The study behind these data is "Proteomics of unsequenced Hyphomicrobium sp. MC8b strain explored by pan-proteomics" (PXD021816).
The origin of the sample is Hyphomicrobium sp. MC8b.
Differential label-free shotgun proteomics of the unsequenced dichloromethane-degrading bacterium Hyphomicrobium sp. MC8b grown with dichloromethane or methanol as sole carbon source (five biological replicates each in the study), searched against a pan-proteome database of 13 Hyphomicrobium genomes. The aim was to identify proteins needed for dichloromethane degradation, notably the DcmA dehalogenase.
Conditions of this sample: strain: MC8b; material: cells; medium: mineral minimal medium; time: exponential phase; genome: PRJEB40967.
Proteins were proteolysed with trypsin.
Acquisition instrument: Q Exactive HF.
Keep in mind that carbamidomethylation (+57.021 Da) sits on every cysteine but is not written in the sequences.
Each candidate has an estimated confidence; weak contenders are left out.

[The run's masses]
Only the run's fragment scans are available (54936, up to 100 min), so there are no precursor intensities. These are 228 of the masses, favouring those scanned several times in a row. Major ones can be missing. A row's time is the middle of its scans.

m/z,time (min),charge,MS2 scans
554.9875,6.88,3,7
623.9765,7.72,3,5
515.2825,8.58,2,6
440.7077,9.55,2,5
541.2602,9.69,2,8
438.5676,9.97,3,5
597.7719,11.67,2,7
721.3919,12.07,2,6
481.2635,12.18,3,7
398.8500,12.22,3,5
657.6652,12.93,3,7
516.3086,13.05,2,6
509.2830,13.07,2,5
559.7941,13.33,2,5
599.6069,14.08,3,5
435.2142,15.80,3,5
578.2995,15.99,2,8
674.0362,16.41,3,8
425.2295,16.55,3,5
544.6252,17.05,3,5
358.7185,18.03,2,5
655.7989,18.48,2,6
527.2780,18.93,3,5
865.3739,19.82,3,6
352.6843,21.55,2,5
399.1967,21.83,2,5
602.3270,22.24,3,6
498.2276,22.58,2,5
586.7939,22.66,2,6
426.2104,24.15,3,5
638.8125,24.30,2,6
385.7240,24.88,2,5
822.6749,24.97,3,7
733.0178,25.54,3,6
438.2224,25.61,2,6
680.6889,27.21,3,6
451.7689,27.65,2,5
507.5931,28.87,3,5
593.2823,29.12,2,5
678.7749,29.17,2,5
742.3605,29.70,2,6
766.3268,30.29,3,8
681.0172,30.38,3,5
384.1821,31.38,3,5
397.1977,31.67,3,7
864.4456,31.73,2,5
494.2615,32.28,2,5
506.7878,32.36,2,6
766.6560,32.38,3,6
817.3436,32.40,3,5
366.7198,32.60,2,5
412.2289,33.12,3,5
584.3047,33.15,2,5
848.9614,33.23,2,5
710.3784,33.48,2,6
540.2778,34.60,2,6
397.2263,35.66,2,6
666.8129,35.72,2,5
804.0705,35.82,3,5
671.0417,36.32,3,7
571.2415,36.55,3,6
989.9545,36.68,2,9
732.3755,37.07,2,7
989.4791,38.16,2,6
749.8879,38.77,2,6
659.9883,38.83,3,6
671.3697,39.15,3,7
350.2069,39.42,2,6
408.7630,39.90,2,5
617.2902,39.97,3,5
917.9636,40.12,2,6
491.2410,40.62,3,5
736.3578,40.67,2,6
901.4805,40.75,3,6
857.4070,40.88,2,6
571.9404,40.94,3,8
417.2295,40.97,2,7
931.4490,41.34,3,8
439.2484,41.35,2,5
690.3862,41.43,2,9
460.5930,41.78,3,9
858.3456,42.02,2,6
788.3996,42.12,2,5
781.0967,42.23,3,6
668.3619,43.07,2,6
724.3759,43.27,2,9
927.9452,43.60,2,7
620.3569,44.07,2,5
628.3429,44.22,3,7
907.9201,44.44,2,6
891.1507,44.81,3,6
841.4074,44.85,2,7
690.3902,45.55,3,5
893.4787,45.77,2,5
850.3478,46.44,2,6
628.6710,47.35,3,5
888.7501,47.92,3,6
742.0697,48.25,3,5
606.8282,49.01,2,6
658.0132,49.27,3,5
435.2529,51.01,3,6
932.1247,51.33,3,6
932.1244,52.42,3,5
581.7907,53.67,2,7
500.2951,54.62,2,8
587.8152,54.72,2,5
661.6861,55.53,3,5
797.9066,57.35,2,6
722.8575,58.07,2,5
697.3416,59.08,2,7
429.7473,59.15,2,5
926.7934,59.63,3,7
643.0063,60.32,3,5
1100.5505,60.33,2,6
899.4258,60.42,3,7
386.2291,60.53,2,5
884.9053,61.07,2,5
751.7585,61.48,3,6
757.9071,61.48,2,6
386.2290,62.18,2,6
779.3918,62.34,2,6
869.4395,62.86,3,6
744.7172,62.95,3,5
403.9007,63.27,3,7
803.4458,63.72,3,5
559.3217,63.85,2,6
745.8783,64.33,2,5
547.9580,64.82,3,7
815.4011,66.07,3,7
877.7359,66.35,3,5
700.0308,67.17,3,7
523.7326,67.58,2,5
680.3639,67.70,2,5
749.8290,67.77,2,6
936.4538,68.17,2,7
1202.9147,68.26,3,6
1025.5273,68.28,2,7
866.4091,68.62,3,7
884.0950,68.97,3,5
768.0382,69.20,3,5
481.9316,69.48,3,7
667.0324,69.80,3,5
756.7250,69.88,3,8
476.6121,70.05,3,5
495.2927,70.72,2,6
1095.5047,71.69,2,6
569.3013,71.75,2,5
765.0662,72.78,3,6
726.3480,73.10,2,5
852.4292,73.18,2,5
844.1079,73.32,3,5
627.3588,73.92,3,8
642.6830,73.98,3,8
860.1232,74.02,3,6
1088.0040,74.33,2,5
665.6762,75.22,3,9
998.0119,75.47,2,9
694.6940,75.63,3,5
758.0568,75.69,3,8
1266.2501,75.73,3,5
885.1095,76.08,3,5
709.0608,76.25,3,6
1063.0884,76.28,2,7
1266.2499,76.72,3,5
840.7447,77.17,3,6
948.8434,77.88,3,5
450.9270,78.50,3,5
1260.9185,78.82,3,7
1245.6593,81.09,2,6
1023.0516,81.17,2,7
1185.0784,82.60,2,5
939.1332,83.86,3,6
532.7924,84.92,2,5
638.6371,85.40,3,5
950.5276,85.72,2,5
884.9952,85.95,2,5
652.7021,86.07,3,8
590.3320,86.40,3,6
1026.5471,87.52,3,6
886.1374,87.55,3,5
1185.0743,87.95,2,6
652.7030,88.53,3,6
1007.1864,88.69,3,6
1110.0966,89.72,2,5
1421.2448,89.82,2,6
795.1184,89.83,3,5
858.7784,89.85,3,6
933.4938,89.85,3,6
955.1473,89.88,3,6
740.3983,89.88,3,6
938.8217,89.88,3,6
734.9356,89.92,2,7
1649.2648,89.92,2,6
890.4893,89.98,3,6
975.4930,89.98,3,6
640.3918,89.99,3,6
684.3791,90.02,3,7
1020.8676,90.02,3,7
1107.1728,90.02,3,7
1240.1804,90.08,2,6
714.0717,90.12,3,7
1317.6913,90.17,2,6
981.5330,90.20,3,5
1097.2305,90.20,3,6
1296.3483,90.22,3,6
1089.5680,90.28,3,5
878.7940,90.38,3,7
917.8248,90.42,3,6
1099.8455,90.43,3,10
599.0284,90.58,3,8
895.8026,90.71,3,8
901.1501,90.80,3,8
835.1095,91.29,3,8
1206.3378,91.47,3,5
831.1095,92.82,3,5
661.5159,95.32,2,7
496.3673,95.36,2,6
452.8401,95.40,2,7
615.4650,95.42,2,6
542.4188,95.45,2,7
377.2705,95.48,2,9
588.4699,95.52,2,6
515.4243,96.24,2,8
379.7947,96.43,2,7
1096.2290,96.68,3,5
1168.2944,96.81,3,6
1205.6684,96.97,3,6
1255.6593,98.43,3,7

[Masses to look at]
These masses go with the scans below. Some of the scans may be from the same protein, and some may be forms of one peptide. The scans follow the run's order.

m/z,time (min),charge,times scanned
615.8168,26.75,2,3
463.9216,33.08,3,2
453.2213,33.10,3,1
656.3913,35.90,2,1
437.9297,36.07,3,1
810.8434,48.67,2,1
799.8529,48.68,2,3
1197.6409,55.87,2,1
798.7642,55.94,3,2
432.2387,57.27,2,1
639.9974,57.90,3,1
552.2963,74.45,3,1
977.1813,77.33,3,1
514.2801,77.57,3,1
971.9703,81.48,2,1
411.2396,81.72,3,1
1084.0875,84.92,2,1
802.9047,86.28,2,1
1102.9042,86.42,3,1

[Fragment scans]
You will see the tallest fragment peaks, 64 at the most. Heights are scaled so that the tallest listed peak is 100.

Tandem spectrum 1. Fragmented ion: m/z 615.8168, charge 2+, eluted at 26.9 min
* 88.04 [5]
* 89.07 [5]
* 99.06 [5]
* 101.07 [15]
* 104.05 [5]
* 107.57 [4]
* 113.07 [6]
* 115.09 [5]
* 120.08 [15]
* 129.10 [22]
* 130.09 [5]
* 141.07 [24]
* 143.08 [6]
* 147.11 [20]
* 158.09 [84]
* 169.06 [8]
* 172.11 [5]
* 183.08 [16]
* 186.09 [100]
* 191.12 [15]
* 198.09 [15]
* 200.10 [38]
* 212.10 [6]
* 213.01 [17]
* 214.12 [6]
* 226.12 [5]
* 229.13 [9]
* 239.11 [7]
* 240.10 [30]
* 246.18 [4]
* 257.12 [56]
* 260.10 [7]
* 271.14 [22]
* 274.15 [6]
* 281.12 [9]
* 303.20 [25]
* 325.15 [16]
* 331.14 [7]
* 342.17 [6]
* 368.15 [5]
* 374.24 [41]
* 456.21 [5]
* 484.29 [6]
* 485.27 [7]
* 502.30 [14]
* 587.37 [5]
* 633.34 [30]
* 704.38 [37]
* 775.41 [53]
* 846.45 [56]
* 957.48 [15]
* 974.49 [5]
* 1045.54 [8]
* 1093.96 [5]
Likeliest peptide: NAAQAIE[+14.0157]SVEGK
Certainty: 20%
Competing matches: NAAQAIESVE[+14.0157]GK [20%]
The fragments leave the site open.
From: histidine kinase (SAMN04488557_3607, A0A1I7NUA1, Hyphomicrobium facile), if the peptide is right
Explained peaks under the best match: 101.07: imm(Q), 115.09: AA-CO internal, 129.10: y1-H2O, 130.09: y1-NH3, 143.08: AA internal, 147.11: y1, 158.09: a2, 169.06: b2-NH3, 172.11: AQ-CO internal, 186.09: b2, 200.10: AQ internal, 229.13: a3, 239.11: b3-H2O, 240.10: b3-NH3, 257.12: b3, 271.14: AAQ internal, 342.17: AAQA internal, 368.15: b4-NH3, 456.21: b5, 775.41: y7, 846.45: y8, 957.48: y9-NH3, 974.49: y9, 1045.54: y10

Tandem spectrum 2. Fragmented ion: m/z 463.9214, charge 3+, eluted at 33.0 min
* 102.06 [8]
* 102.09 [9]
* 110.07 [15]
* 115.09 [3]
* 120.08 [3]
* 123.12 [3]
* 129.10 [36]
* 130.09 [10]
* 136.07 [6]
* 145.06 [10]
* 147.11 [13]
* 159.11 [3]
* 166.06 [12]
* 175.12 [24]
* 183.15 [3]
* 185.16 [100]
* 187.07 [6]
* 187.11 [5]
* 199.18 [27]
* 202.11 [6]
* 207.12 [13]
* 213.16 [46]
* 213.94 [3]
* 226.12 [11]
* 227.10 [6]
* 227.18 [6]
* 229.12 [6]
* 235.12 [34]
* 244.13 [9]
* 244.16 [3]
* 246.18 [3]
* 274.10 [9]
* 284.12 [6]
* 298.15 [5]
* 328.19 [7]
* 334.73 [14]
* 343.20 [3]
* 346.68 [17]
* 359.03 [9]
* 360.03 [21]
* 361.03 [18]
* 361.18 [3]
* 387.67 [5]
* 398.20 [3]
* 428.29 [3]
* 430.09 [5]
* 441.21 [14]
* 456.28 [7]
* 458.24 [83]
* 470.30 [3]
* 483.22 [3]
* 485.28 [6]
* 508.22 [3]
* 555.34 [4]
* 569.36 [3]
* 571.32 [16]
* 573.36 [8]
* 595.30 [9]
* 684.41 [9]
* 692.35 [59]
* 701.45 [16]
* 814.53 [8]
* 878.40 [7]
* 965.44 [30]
Likeliest peptide: VLLVSGEPHPGER
Certainty: 99%
From: Glutamine amidotransferase (SAMN04488557_0911, A0A1I7N061, Hyphomicrobium facile)
Explained peaks: 102.06: imm(E), 110.07: imm(H), 145.06: SG internal, 159.11: VS-CO internal, 175.12: y1, 185.16: a2, 187.07: GE internal, 187.11: VS internal, 199.18: LL-CO internal, 207.12: PH-CO internal, 213.16: b2, 226.12: VSG-H2O internal, 227.10: EP internal, 227.18: LL internal, 235.12: PH internal, 244.13: VSG internal, 274.10: SGE internal, 284.12: GEP internal, 298.15: y5^2, 346.68: y6^2, 361.18: y3, 441.21: y4-NH3, 458.24: y4, 483.22: y9^2, 569.36: b6, 595.30: y5, 692.35: y6, 878.40: y8, 965.44: y9

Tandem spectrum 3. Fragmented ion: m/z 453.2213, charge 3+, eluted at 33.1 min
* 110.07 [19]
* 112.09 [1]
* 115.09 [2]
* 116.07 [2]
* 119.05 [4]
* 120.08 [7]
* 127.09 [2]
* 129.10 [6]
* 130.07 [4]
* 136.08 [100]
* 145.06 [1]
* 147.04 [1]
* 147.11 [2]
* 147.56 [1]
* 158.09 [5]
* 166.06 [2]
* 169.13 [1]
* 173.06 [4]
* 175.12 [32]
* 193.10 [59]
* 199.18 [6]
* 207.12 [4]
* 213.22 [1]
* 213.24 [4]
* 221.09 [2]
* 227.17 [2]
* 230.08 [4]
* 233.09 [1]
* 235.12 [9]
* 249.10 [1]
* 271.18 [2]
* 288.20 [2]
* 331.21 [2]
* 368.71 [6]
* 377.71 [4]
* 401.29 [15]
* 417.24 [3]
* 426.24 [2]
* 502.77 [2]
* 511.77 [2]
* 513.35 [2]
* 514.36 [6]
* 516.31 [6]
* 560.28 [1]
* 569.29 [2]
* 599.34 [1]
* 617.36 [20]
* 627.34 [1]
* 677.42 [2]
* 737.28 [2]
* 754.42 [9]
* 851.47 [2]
Likeliest peptide: GYDGGGPHTDLLR
Certainty: 99%
From: Glutamine amidotransferase (SAMN04488557_0911, A0A1I7N061, Hyphomicrobium facile)
Explained peaks: 110.07: imm(H), 112.09: imm(R-NH3), 136.08: imm(Y), 145.06: DG-CO internal, 158.09: y1-NH3, 173.06: DG internal, 175.12: y1, 193.10: a2, 199.18: LL-CO internal, 207.12: PH-CO internal, 221.09: b2, 227.17: LL internal, 230.08: DGG internal, 235.12: PH internal, 271.18: y2-NH3, 288.20: y2, 368.71: y6-H2O^2, 377.71: y6^2, 401.29: y3, 417.24: y7-H2O^2, 426.24: y7^2, 502.77: y10-H2O^2, 511.77: y10^2, 516.31: y4, 560.28: y11-H2O^2, 569.29: y11^2, 617.36: y5, 754.42: y6, 851.47: y7

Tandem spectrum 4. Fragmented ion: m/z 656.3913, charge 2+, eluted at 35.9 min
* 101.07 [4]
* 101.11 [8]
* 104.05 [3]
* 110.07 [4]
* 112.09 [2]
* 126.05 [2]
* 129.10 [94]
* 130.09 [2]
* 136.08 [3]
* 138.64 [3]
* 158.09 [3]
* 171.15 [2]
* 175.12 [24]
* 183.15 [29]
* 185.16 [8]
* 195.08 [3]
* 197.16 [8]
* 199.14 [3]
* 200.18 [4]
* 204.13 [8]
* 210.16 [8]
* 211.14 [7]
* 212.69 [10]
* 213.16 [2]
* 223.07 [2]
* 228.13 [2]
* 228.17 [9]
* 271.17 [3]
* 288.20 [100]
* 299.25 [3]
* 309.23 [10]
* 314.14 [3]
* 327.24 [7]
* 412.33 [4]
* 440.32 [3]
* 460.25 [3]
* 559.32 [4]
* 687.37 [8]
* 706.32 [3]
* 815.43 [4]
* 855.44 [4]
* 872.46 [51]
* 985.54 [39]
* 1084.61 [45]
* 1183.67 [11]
Likeliest peptide: KVVLGQQVGDLR
Certainty: 99%
Explained peaks: 101.07: imm(Q), 101.11: a1, 112.09: imm(R-NH3), 158.09: y1-NH3, 171.15: VV-CO internal, 175.12: y1, 185.16: VL-CO internal, 199.14: VV internal, 200.18: a2, 210.16: b2-H2O, 211.14: b2-NH3, 213.16: VL internal, 228.13: QV internal, 228.17: b2, 271.17: y2-NH3, 288.20: y2, 299.25: a3, 309.23: b3-H2O, 314.14: GQQ internal, 327.24: b3, 412.33: a4, 440.32: b4, 460.25: y4, 559.32: y5, 687.37: y6, 815.43: y7, 855.44: y8-NH3, 872.46: y8, 985.54: y9, 1084.61: y10, 1183.67: y11

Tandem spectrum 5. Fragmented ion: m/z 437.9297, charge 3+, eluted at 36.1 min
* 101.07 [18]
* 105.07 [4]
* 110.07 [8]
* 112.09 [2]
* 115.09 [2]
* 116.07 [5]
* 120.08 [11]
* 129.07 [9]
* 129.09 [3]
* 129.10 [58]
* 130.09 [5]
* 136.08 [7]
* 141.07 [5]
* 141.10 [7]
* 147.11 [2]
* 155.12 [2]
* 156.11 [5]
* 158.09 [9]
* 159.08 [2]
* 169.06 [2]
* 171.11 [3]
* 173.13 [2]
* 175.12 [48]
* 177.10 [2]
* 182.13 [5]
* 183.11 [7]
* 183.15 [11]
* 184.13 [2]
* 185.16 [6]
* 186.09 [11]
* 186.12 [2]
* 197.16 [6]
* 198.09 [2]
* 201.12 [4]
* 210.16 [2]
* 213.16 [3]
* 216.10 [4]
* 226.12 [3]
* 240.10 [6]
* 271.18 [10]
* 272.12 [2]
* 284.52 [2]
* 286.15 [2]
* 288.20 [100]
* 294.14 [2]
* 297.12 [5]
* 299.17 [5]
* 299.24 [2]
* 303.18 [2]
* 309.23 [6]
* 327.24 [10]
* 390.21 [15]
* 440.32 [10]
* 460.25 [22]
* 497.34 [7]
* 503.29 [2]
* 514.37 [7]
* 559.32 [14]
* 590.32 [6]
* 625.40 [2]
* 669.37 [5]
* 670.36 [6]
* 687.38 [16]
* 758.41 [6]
Same neutral mass as scan 4, at another charge and at about the same time. The peaks in common include scan 4's b3, b4, y1, y2, y4, y5 and y6.
Likeliest peptide: KVVLGQQVGDLR
Certainty: 99%
Explained peaks: 101.07: imm(Q), 112.09: imm(R-NH3), 155.12: b3-H2O^2, 158.09: y1-NH3, 171.11: LG internal, 175.12: y1, 185.16: VL-CO internal, 186.09: GQ internal, 210.16: b2-H2O, 213.16: VL internal, 271.18: y2-NH3, 272.12: VGD internal, 288.20: y2, 299.17: LGQ internal, 299.24: a3, 309.23: b3-H2O, 327.24: b3, 440.32: b4, 460.25: y4, 497.34: b5, 559.32: y5, 625.40: b6, 669.37: y6-H2O, 670.36: y6-NH3, 687.38: y6

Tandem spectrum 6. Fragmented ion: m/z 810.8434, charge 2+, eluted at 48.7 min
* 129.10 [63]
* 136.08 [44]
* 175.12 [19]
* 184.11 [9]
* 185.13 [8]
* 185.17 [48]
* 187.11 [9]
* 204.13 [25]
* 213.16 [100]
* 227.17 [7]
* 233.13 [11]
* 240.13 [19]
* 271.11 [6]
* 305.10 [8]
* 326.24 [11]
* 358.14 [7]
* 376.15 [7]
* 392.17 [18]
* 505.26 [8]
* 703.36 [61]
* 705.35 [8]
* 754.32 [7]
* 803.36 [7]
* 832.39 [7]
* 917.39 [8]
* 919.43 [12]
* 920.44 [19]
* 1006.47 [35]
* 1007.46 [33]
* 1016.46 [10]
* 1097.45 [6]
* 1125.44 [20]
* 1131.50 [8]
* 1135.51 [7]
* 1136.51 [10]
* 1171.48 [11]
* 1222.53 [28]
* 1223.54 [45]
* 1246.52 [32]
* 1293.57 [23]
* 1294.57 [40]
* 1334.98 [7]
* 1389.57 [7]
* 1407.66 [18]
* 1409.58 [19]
Likeliest peptide: NPYDDVNVGEYEKG and a sodium ion in place of a proton (+21.982 Da), position not fixed by the fragments
Certainty: 90%
Explained peaks: 136.08: imm(Y), 184.11: a2, 187.11: y2-NH3, 204.13: y2, 358.14: b3-NH3, 376.15: PYD internal, 803.36: y7, 917.39: b8, 1016.46: y9, 1097.45: a10, 1125.44: b10, 1131.50: y10, 1246.52: y11, 1409.58: y12

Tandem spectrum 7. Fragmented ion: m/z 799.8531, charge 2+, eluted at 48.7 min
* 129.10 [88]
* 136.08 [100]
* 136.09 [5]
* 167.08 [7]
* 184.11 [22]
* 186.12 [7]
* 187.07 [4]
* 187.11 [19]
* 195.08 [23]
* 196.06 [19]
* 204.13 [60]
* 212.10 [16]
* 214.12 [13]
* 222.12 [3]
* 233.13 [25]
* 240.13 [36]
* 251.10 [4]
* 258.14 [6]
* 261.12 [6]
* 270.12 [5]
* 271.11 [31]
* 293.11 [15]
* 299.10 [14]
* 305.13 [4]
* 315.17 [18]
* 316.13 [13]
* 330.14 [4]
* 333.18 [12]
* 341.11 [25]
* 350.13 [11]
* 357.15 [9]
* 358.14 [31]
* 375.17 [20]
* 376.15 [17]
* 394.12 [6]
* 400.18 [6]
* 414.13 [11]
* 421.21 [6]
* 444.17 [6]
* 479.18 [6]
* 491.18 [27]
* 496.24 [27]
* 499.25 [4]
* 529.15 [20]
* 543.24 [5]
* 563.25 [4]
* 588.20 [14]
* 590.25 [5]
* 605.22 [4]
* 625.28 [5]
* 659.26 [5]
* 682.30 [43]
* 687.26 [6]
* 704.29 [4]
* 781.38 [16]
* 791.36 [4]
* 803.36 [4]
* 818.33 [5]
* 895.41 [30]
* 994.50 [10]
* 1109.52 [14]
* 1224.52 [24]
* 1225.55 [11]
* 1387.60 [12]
Compared with scan 6, the neutral mass is about 21.98 Da lighter. Recurring here: scan 6's y2. Moved by the same mass: that scan's y7 to 781.38, y10 to 1109.52, y11 to 1224.52, y12 to 1387.60.
Likeliest peptide: NPYDDVNVGEYEKG
Certainty: 99%
Explained peaks: 136.08: imm(Y), 184.11: a2, 186.12: y2-H2O, 187.07: GE internal, 187.11: y2-NH3, 195.08: b2-NH3, 204.13: y2, 212.10: b2, 214.12: VN internal, 233.13: PY-CO internal, 240.13: EK-H2O internal, 258.14: EK internal, 261.12: PY internal, 293.11: EY internal, 315.17: y3-H2O, 333.18: y3, 350.13: GEY internal, 357.15: b3-H2O, 358.14: b3-NH3, 375.17: b3, 376.15: PYD internal, 394.12: YDD internal, 400.18: NVGE internal, 421.21: YEK internal, 444.17: DDVN internal, 479.18: GEYE internal, 491.18: PYDD internal, 496.24: y4, 588.20: b5-NH3, 590.25: PYDDV internal, 605.22: b5, 625.28: y5, 682.30: y6, 687.26: b6-NH3, 704.29: b6, 781.38: y7, 818.33: b7, 895.41: y8, 994.50: y9, 1109.52: y10, 1224.52: y11, 1387.60: y12

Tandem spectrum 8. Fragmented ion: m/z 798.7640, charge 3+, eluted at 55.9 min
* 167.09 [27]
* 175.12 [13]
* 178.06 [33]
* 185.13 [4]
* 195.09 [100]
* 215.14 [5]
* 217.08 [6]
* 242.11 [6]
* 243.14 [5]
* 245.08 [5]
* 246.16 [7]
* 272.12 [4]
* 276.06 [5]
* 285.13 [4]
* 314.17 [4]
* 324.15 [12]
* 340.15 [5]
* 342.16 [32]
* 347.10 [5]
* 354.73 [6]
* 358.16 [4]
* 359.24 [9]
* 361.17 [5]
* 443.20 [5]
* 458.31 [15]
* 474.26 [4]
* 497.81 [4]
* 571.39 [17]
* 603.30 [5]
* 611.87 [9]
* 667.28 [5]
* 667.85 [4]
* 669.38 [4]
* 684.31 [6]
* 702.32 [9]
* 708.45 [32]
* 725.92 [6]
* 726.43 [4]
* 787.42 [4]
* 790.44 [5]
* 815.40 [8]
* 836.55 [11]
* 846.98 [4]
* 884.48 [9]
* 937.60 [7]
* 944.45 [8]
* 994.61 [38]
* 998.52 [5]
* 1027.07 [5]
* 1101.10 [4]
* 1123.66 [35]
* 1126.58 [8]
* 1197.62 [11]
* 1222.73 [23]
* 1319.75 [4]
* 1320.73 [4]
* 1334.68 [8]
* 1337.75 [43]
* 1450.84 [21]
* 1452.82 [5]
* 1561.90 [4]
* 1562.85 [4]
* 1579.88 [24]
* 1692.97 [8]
Likeliest peptide: GHFTSTAIELDVEGTKHIVLAR
Certainty: 99%
Explained peaks: 167.09: a2, 175.12: y1, 185.13: AI internal, 195.09: b2, 215.14: IE-CO internal, 243.14: IE internal, 246.16: y2, 285.13: HF internal, 314.17: AIE internal, 324.15: b3-H2O, 340.15: ELD-H2O internal, 342.16: b3, 354.73: y6^2, 358.16: ELD internal, 359.24: y3, 361.17: TSTA internal, 443.20: b4, 458.31: y4, 497.81: y9^2, 571.39: y5, 611.87: y11^2, 669.38: y12^2, 684.31: b7-H2O, 702.32: b7, 708.45: y6, 725.92: y13^2, 790.44: y14^2, 815.40: b8, 836.55: y7, 846.98: y15^2, 937.60: y8, 944.45: b9, 994.61: y9, 1027.07: y19^2, 1123.66: y10, 1222.73: y11, 1319.75: y12-H2O, 1320.73: y12-NH3, 1337.75: y12, 1450.84: y13, 1562.85: y14-NH3, 1579.88: y14, 1692.97: y15

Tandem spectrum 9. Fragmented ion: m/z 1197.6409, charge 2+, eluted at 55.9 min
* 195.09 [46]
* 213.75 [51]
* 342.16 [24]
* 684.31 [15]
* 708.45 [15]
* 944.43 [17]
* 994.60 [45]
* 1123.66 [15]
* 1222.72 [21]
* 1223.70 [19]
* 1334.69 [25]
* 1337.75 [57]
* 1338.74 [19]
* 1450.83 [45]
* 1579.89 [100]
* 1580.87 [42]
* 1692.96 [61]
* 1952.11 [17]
Same neutral mass as scan 8, in a different charge state and at about the same time. Recurring here: that scan's y6, y9, y10, y11, y12, y13, y14 and y15.
Likeliest peptide: GHFTSTAIELDVEGTKHIVLAR
Certainty: 99%
Explained peaks: 195.09: b2, 342.16: b3, 684.31: b7-H2O, 708.45: y6, 994.60: y9, 1123.66: y10, 1222.72: y11, 1337.75: y12, 1450.83: y13, 1579.89: y14, 1692.96: y15, 1952.11: y18

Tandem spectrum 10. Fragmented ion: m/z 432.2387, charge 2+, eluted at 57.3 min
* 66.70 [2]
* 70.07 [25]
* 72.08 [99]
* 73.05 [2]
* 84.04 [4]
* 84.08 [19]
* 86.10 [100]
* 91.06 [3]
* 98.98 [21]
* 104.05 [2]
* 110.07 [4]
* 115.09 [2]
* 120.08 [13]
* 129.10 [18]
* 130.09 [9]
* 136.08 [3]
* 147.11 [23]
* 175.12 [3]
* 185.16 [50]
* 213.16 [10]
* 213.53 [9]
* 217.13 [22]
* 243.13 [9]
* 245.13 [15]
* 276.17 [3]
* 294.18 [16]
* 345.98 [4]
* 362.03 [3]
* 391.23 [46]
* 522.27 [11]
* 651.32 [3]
Likeliest peptide: VLEMPFK
Certainty: 99%
From: Glutamine amidotransferase (SAMN04488557_0911, A0A1I7N061, Hyphomicrobium facile)
Explained peaks: 70.07: imm(P), 72.08: imm(V), 84.04: imm(E-H2O), 84.08: imm(K-NH3), 86.10: imm(L/I), 104.05: imm(M), 120.08: imm(F), 129.10: y1-H2O, 130.09: y1-NH3, 147.11: y1, 185.16: a2, 213.16: b2, 217.13: PF-CO internal, 243.13: LE internal, 245.13: PF internal, 276.17: y2-H2O, 294.18: y2, 391.23: y3, 522.27: y4, 651.32: y5

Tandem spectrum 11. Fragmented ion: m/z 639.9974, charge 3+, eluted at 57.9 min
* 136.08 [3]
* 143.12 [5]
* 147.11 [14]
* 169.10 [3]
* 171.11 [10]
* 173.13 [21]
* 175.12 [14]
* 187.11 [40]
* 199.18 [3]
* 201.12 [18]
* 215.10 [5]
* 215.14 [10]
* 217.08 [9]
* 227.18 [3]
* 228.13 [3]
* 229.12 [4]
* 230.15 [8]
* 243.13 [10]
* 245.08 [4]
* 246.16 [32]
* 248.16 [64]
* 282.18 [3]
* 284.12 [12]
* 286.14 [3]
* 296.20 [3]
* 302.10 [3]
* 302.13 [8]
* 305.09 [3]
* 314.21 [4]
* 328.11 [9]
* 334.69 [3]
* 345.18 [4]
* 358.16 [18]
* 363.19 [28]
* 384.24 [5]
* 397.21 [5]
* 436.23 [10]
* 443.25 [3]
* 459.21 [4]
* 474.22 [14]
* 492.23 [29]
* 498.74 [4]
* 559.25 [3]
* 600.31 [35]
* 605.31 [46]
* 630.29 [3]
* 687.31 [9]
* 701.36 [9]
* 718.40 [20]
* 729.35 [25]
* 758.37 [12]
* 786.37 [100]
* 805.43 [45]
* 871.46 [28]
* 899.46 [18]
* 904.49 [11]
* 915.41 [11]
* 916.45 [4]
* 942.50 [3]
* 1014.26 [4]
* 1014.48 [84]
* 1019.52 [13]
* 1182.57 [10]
Likeliest peptide: VQRTDEGIDISLLEDSK
Certainty: 85%
Competing matches: VQRTDEGIDISLLDESK [10%]
These differ by one swap of neighbours.
Explained peaks under the best match: 147.11: y1, 228.13: b2, 286.14: GID internal, 296.20: ISL-H2O internal, 302.10: DEG internal, 314.21: ISL internal, 358.16: LED internal, 384.24: b3, 443.25: SLLE internal, 498.74: b9-H2O^2, 600.31: b5, 729.35: b6, 758.37: a7, 786.37: b7, 871.46: a8, 899.46: b8, 904.49: y8, 1014.48: b9, 1019.52: y9

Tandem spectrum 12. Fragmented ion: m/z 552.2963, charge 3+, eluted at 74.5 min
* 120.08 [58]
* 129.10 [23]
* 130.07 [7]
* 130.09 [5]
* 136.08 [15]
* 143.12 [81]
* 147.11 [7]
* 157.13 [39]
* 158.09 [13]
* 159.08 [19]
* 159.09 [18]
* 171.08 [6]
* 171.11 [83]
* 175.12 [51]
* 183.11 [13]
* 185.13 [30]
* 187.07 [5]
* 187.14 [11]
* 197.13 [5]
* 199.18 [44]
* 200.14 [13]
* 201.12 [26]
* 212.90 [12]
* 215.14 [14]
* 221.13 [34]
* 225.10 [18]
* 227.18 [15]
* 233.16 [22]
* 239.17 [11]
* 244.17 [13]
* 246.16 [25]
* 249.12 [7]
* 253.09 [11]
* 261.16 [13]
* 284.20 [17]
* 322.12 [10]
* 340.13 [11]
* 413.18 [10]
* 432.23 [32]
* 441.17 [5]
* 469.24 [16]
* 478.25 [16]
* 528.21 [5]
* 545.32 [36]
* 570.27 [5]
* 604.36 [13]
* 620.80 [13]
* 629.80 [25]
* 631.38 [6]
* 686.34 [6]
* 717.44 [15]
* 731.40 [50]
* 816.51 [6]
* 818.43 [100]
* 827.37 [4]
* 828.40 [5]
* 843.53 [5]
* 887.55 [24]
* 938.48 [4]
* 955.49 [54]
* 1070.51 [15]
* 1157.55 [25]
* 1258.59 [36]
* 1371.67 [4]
Likeliest peptide: VALLTSDHAW[+15.9949]LWAR
Certainty: 20%
Competing matches: VALLTSDH[+15.9949]AWLWAR [10%]
The fragments leave the site open.
From: Glutamine amidotransferase (SAMN04488557_0911, A0A1I7N061, Hyphomicrobium facile), if the peptide is right
Explained peaks under the best match: 143.12: a2, 157.13: AL-CO internal, 158.09: y1-NH3, 159.09: imm(W), 171.11: b2, 175.12: y1, 185.13: AL internal, 187.14: LT-CO internal, 197.13: LT-H2O internal, 199.18: LL-CO internal, 215.14: LT internal, 225.10: DH-CO internal, 227.18: LL internal, 246.16: y2, 253.09: DH internal, 284.20: b3, 322.12: SDH-H2O internal, 340.13: SDH internal, 432.23: y3, 441.17: TSDH internal, 478.25: y7^2, 545.32: y4, 570.27: y9-H2O^2, 620.80: y10-H2O^2, 629.80: y10^2, 686.34: y11^2, 818.43: y6, 955.49: y7, 1070.51: y8, 1157.55: y9, 1258.59: y10, 1371.67: y11

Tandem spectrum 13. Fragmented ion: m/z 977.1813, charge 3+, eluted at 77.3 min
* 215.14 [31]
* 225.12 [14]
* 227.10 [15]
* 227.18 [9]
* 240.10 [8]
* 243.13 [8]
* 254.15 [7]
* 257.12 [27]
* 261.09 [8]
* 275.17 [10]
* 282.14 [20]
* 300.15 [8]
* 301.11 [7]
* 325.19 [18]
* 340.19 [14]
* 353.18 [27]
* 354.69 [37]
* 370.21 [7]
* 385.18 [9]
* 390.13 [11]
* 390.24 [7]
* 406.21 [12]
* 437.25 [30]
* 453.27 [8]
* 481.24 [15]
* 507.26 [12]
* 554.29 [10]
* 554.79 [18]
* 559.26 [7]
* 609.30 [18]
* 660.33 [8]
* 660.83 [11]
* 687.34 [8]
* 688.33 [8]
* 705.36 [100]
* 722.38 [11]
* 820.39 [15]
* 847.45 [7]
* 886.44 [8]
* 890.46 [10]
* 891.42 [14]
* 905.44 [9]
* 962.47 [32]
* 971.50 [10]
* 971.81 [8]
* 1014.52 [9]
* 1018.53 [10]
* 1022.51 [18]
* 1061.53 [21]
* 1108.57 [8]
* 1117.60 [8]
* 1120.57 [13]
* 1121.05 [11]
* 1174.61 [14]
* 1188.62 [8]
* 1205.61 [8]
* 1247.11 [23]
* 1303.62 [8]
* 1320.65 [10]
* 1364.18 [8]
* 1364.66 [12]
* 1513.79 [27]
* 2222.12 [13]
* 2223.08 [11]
Likeliest peptide: no confident match

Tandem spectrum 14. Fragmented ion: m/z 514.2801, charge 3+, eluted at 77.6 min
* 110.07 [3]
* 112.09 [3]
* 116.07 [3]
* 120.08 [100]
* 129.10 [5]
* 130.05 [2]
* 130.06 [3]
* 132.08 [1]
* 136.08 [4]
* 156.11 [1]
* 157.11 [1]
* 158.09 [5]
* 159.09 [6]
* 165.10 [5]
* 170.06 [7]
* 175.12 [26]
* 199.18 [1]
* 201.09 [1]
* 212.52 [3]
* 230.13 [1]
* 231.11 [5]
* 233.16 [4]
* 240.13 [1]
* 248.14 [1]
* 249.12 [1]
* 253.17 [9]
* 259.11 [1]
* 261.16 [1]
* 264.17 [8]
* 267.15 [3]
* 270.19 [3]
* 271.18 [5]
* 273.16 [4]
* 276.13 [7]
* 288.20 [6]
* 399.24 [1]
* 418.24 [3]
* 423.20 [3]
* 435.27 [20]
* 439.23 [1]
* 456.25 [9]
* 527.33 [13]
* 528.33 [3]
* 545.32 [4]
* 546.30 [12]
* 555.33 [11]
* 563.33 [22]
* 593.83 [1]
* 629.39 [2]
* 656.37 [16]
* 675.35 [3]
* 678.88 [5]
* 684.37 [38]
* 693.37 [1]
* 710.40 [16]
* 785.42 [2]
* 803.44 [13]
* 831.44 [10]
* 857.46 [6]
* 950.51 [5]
Likeliest peptide: LREGVEFFQFLR
Certainty: 99%
From: Hopanoid biosynthesis associated radical SAM protein HpnJ (SAMN04488557_2538, A0A1I7NKS2, Hyphomicrobium facile)
Explained peaks: 112.09: imm(R-NH3), 120.08: imm(F), 157.11: y1-H2O, 158.09: y1-NH3, 175.12: y1, 233.16: FL-CO internal, 248.14: FQ-CO internal, 253.17: b2-NH3, 261.16: FL internal, 270.19: b2, 271.18: y2-NH3, 276.13: FQ internal, 288.20: y2, 399.24: b3, 418.24: y3-NH3, 423.20: FFQ internal, 435.27: y3, 439.23: b4-NH3, 456.25: b4, 527.33: a5, 545.32: y4-H2O, 546.30: y4-NH3, 555.33: b5, 563.33: y4, 656.37: a6, 675.35: b11-NH3^2, 684.37: b6, 693.37: y5-NH3, 710.40: y5, 803.44: a7, 831.44: b7, 857.46: y6

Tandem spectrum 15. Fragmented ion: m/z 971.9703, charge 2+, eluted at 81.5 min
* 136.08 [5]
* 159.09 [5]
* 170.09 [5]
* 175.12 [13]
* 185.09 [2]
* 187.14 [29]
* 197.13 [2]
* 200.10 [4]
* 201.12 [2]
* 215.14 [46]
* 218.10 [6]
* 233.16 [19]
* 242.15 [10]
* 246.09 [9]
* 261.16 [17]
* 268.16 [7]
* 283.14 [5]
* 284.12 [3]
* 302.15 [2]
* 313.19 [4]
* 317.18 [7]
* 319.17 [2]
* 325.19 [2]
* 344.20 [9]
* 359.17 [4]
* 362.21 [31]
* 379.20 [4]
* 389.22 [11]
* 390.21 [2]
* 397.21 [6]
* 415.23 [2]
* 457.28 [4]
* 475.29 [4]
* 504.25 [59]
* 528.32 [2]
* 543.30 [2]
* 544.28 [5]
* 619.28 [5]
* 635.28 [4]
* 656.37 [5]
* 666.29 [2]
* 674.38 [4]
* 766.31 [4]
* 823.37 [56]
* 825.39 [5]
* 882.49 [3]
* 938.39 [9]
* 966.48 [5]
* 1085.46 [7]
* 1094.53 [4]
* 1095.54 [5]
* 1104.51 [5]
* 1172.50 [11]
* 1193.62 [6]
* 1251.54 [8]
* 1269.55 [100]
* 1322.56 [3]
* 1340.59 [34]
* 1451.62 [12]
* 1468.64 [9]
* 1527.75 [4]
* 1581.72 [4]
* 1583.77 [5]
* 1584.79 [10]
Likeliest peptide: TLFLQAPSFDGFDGGAGSR
Certainty: 99%
From: Hopanoid biosynthesis associated radical SAM protein HpnJ (SAMN04488557_2538, A0A1I7NKS2, Hyphomicrobium facile)
Explained peaks: 175.12: y1, 185.09: PS internal, 187.14: a2, 197.13: b2-H2O, 200.10: QA internal, 215.14: b2, 233.16: LF-CO internal, 242.15: LQ internal, 261.16: LF internal, 302.15: y3-NH3, 313.19: LQA internal, 319.17: y3, 344.20: b3-H2O, 362.21: b3, 389.22: FLQ internal, 390.21: y4, 457.28: b4-H2O, 475.29: b4, 504.25: y6, 619.28: y7, 635.28: y13^2, 656.37: b6-H2O, 674.38: b6, 823.37: y9, 938.39: y10, 1085.46: y11, 1172.50: y12, 1251.54: y13-H2O, 1269.55: y13, 1322.56: y14-H2O, 1340.59: y14, 1451.62: y15-NH3, 1468.64: y15, 1581.72: y16

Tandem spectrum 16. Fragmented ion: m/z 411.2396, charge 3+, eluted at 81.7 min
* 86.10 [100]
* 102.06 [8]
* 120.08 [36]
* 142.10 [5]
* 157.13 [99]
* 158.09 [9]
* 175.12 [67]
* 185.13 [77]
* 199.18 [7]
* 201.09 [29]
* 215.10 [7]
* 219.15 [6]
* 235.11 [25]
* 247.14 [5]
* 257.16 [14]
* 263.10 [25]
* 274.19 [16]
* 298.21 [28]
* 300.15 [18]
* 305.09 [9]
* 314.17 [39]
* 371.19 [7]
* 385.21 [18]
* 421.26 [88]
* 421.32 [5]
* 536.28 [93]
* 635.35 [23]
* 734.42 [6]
Likeliest peptide: AILAEVVDFVR
Certainty: 99%
Explained peaks: 86.10: imm(L/I), 102.06: imm(E), 120.08: imm(F), 157.13: a2, 158.09: y1-NH3, 175.12: y1, 185.13: b2, 201.09: AE internal, 215.10: VD internal, 219.15: FV-CO internal, 235.11: DF-CO internal, 247.14: FV internal, 257.16: y2-NH3, 263.10: DF internal, 274.19: y2, 298.21: b3, 300.15: AEV internal, 314.17: LAE internal, 421.26: y3, 536.28: y4, 635.35: y5, 734.42: y6

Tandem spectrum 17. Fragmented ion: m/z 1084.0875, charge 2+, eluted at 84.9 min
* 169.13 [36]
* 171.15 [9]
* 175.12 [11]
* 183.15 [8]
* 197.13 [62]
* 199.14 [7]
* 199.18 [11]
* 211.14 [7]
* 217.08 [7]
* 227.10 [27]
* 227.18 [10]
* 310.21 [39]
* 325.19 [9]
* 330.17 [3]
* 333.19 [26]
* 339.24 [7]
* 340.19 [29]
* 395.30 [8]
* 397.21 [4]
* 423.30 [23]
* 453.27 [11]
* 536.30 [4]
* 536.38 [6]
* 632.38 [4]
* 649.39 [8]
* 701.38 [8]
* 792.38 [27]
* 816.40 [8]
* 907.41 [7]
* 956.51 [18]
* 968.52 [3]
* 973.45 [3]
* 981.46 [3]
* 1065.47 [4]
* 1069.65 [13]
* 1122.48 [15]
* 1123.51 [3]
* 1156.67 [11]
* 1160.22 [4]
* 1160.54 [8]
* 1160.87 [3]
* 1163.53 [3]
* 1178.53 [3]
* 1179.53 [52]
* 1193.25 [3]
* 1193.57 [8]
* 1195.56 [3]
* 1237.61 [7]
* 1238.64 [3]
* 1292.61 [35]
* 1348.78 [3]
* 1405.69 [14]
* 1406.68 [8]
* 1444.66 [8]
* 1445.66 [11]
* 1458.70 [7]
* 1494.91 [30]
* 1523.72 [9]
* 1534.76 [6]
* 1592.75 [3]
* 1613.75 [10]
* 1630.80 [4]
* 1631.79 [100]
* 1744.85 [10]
Likeliest peptide: none found

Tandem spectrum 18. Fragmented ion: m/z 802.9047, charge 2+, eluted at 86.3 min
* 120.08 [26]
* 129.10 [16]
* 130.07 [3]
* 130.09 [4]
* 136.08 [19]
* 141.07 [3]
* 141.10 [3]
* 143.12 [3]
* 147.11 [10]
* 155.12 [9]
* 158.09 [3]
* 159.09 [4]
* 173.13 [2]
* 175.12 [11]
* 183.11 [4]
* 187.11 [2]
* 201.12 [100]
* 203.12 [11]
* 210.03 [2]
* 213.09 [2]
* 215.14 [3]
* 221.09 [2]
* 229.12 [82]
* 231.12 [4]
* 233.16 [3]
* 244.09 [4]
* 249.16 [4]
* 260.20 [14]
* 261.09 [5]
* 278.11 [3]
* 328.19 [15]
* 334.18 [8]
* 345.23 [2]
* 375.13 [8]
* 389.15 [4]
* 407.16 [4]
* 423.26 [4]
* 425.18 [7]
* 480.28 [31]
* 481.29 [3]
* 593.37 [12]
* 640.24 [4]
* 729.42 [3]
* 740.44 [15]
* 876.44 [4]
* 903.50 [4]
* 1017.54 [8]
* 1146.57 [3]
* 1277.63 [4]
Likeliest peptide: DLVMENYFIGYLK
Certainty: 99%
From: Hopanoid biosynthesis associated radical SAM protein HpnJ (SAMN04488557_2538, A0A1I7NKS2, Hyphomicrobium facile)
Explained peaks: 120.08: imm(F), 129.10: y1-H2O, 130.09: y1-NH3, 136.08: imm(Y), 147.11: y1, 201.12: a2, 203.12: VM-CO internal, 221.09: GY internal, 229.12: b2, 231.12: VM internal, 244.09: EN internal, 260.20: y2, 261.09: ME internal, 278.11: NY internal, 328.19: b3, 334.18: IGY internal, 375.13: MEN internal, 389.15: ENY-H2O internal, 407.16: ENY internal, 423.26: y3, 425.18: NYF internal, 480.28: y4, 593.37: y5, 740.44: y6, 903.50: y7, 1017.54: y8, 1146.57: y9, 1277.63: y10

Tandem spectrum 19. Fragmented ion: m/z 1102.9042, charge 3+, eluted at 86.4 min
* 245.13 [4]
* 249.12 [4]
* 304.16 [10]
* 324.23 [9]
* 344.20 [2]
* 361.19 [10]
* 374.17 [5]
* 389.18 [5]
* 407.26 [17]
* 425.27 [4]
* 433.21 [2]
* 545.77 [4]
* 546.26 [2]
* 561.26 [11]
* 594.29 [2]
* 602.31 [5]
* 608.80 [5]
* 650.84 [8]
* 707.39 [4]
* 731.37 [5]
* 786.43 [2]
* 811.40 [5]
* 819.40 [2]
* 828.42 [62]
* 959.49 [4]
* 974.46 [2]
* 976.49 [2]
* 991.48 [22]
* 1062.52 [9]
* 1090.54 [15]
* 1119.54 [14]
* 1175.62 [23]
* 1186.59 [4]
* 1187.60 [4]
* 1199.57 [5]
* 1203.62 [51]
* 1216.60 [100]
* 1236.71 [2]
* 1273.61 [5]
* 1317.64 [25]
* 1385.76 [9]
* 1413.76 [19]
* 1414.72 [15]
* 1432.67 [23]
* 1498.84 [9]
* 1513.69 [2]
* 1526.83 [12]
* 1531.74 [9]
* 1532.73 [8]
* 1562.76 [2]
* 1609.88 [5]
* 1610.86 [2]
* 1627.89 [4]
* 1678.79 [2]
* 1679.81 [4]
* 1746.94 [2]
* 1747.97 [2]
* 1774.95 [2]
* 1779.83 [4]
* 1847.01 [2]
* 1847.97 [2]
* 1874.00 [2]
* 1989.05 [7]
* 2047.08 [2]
Likeliest peptide: unidentified

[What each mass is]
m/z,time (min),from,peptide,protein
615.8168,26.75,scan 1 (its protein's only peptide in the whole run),NAAQAIE[+14.0157]SVEGK (only a guess),"histidine kinase (A0A1I7NUA1), if the peptide is right (rests on one peptide)"
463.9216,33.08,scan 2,VLLVSGEPHPGER,Glutamine amidotransferase (A0A1I7N061)
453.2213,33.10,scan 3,GYDGGGPHTDLLR,Glutamine amidotransferase (A0A1I7N061)
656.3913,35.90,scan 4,KVVLGQQVGDLR,-
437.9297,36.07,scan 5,KVVLGQQVGDLR,-
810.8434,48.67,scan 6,NPYDDVNVGEYEKG + a sodium ion in place of a proton (+21.982 Da) (site open),-
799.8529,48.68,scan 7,NPYDDVNVGEYEKG,-
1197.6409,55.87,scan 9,GHFTSTAIELDVEGTKHIVLAR,-
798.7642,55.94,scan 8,GHFTSTAIELDVEGTKHIVLAR,-
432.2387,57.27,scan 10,VLEMPFK,Glutamine amidotransferase (A0A1I7N061)
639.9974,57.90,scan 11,VQRTDEGIDISLLEDSK,-
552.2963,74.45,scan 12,VALLTSDHAW[+15.9949]LWAR (only a guess),"Glutamine amidotransferase (A0A1I7N061), if the peptide is right"
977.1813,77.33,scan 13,no label,-
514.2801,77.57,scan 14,LREGVEFFQFLR,Hopanoid biosynthesis associated radical SAM protein HpnJ (A0A1I7NKS2)
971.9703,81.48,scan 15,TLFLQAPSFDGFDGGAGSR,Hopanoid biosynthesis associated radical SAM protein HpnJ (A0A1I7NKS2)
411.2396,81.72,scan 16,AILAEVVDFVR,-
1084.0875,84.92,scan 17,no label,-
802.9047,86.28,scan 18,DLVMENYFIGYLK,Hopanoid biosynthesis associated radical SAM protein HpnJ (A0A1I7NKS2)
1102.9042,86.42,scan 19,no label,-

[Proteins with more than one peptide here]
- Scans 2, 3 and 10: 3 peptides of Glutamine amidotransferase (SAMN04488557_0911, A0A1I7N061, Hyphomicrobium facile). These scans cover residues 285-297, 413-419 and 503-515 of its 713 residues. Scan 12 may belong here too.
- Scans 14, 15 and 18: 3 peptides of Hopanoid biosynthesis associated radical SAM protein HpnJ (SAMN04488557_2538, A0A1I7NKS2, Hyphomicrobium facile). These scans cover residues 3-21, 182-194 and 457-468 of its 474 residues.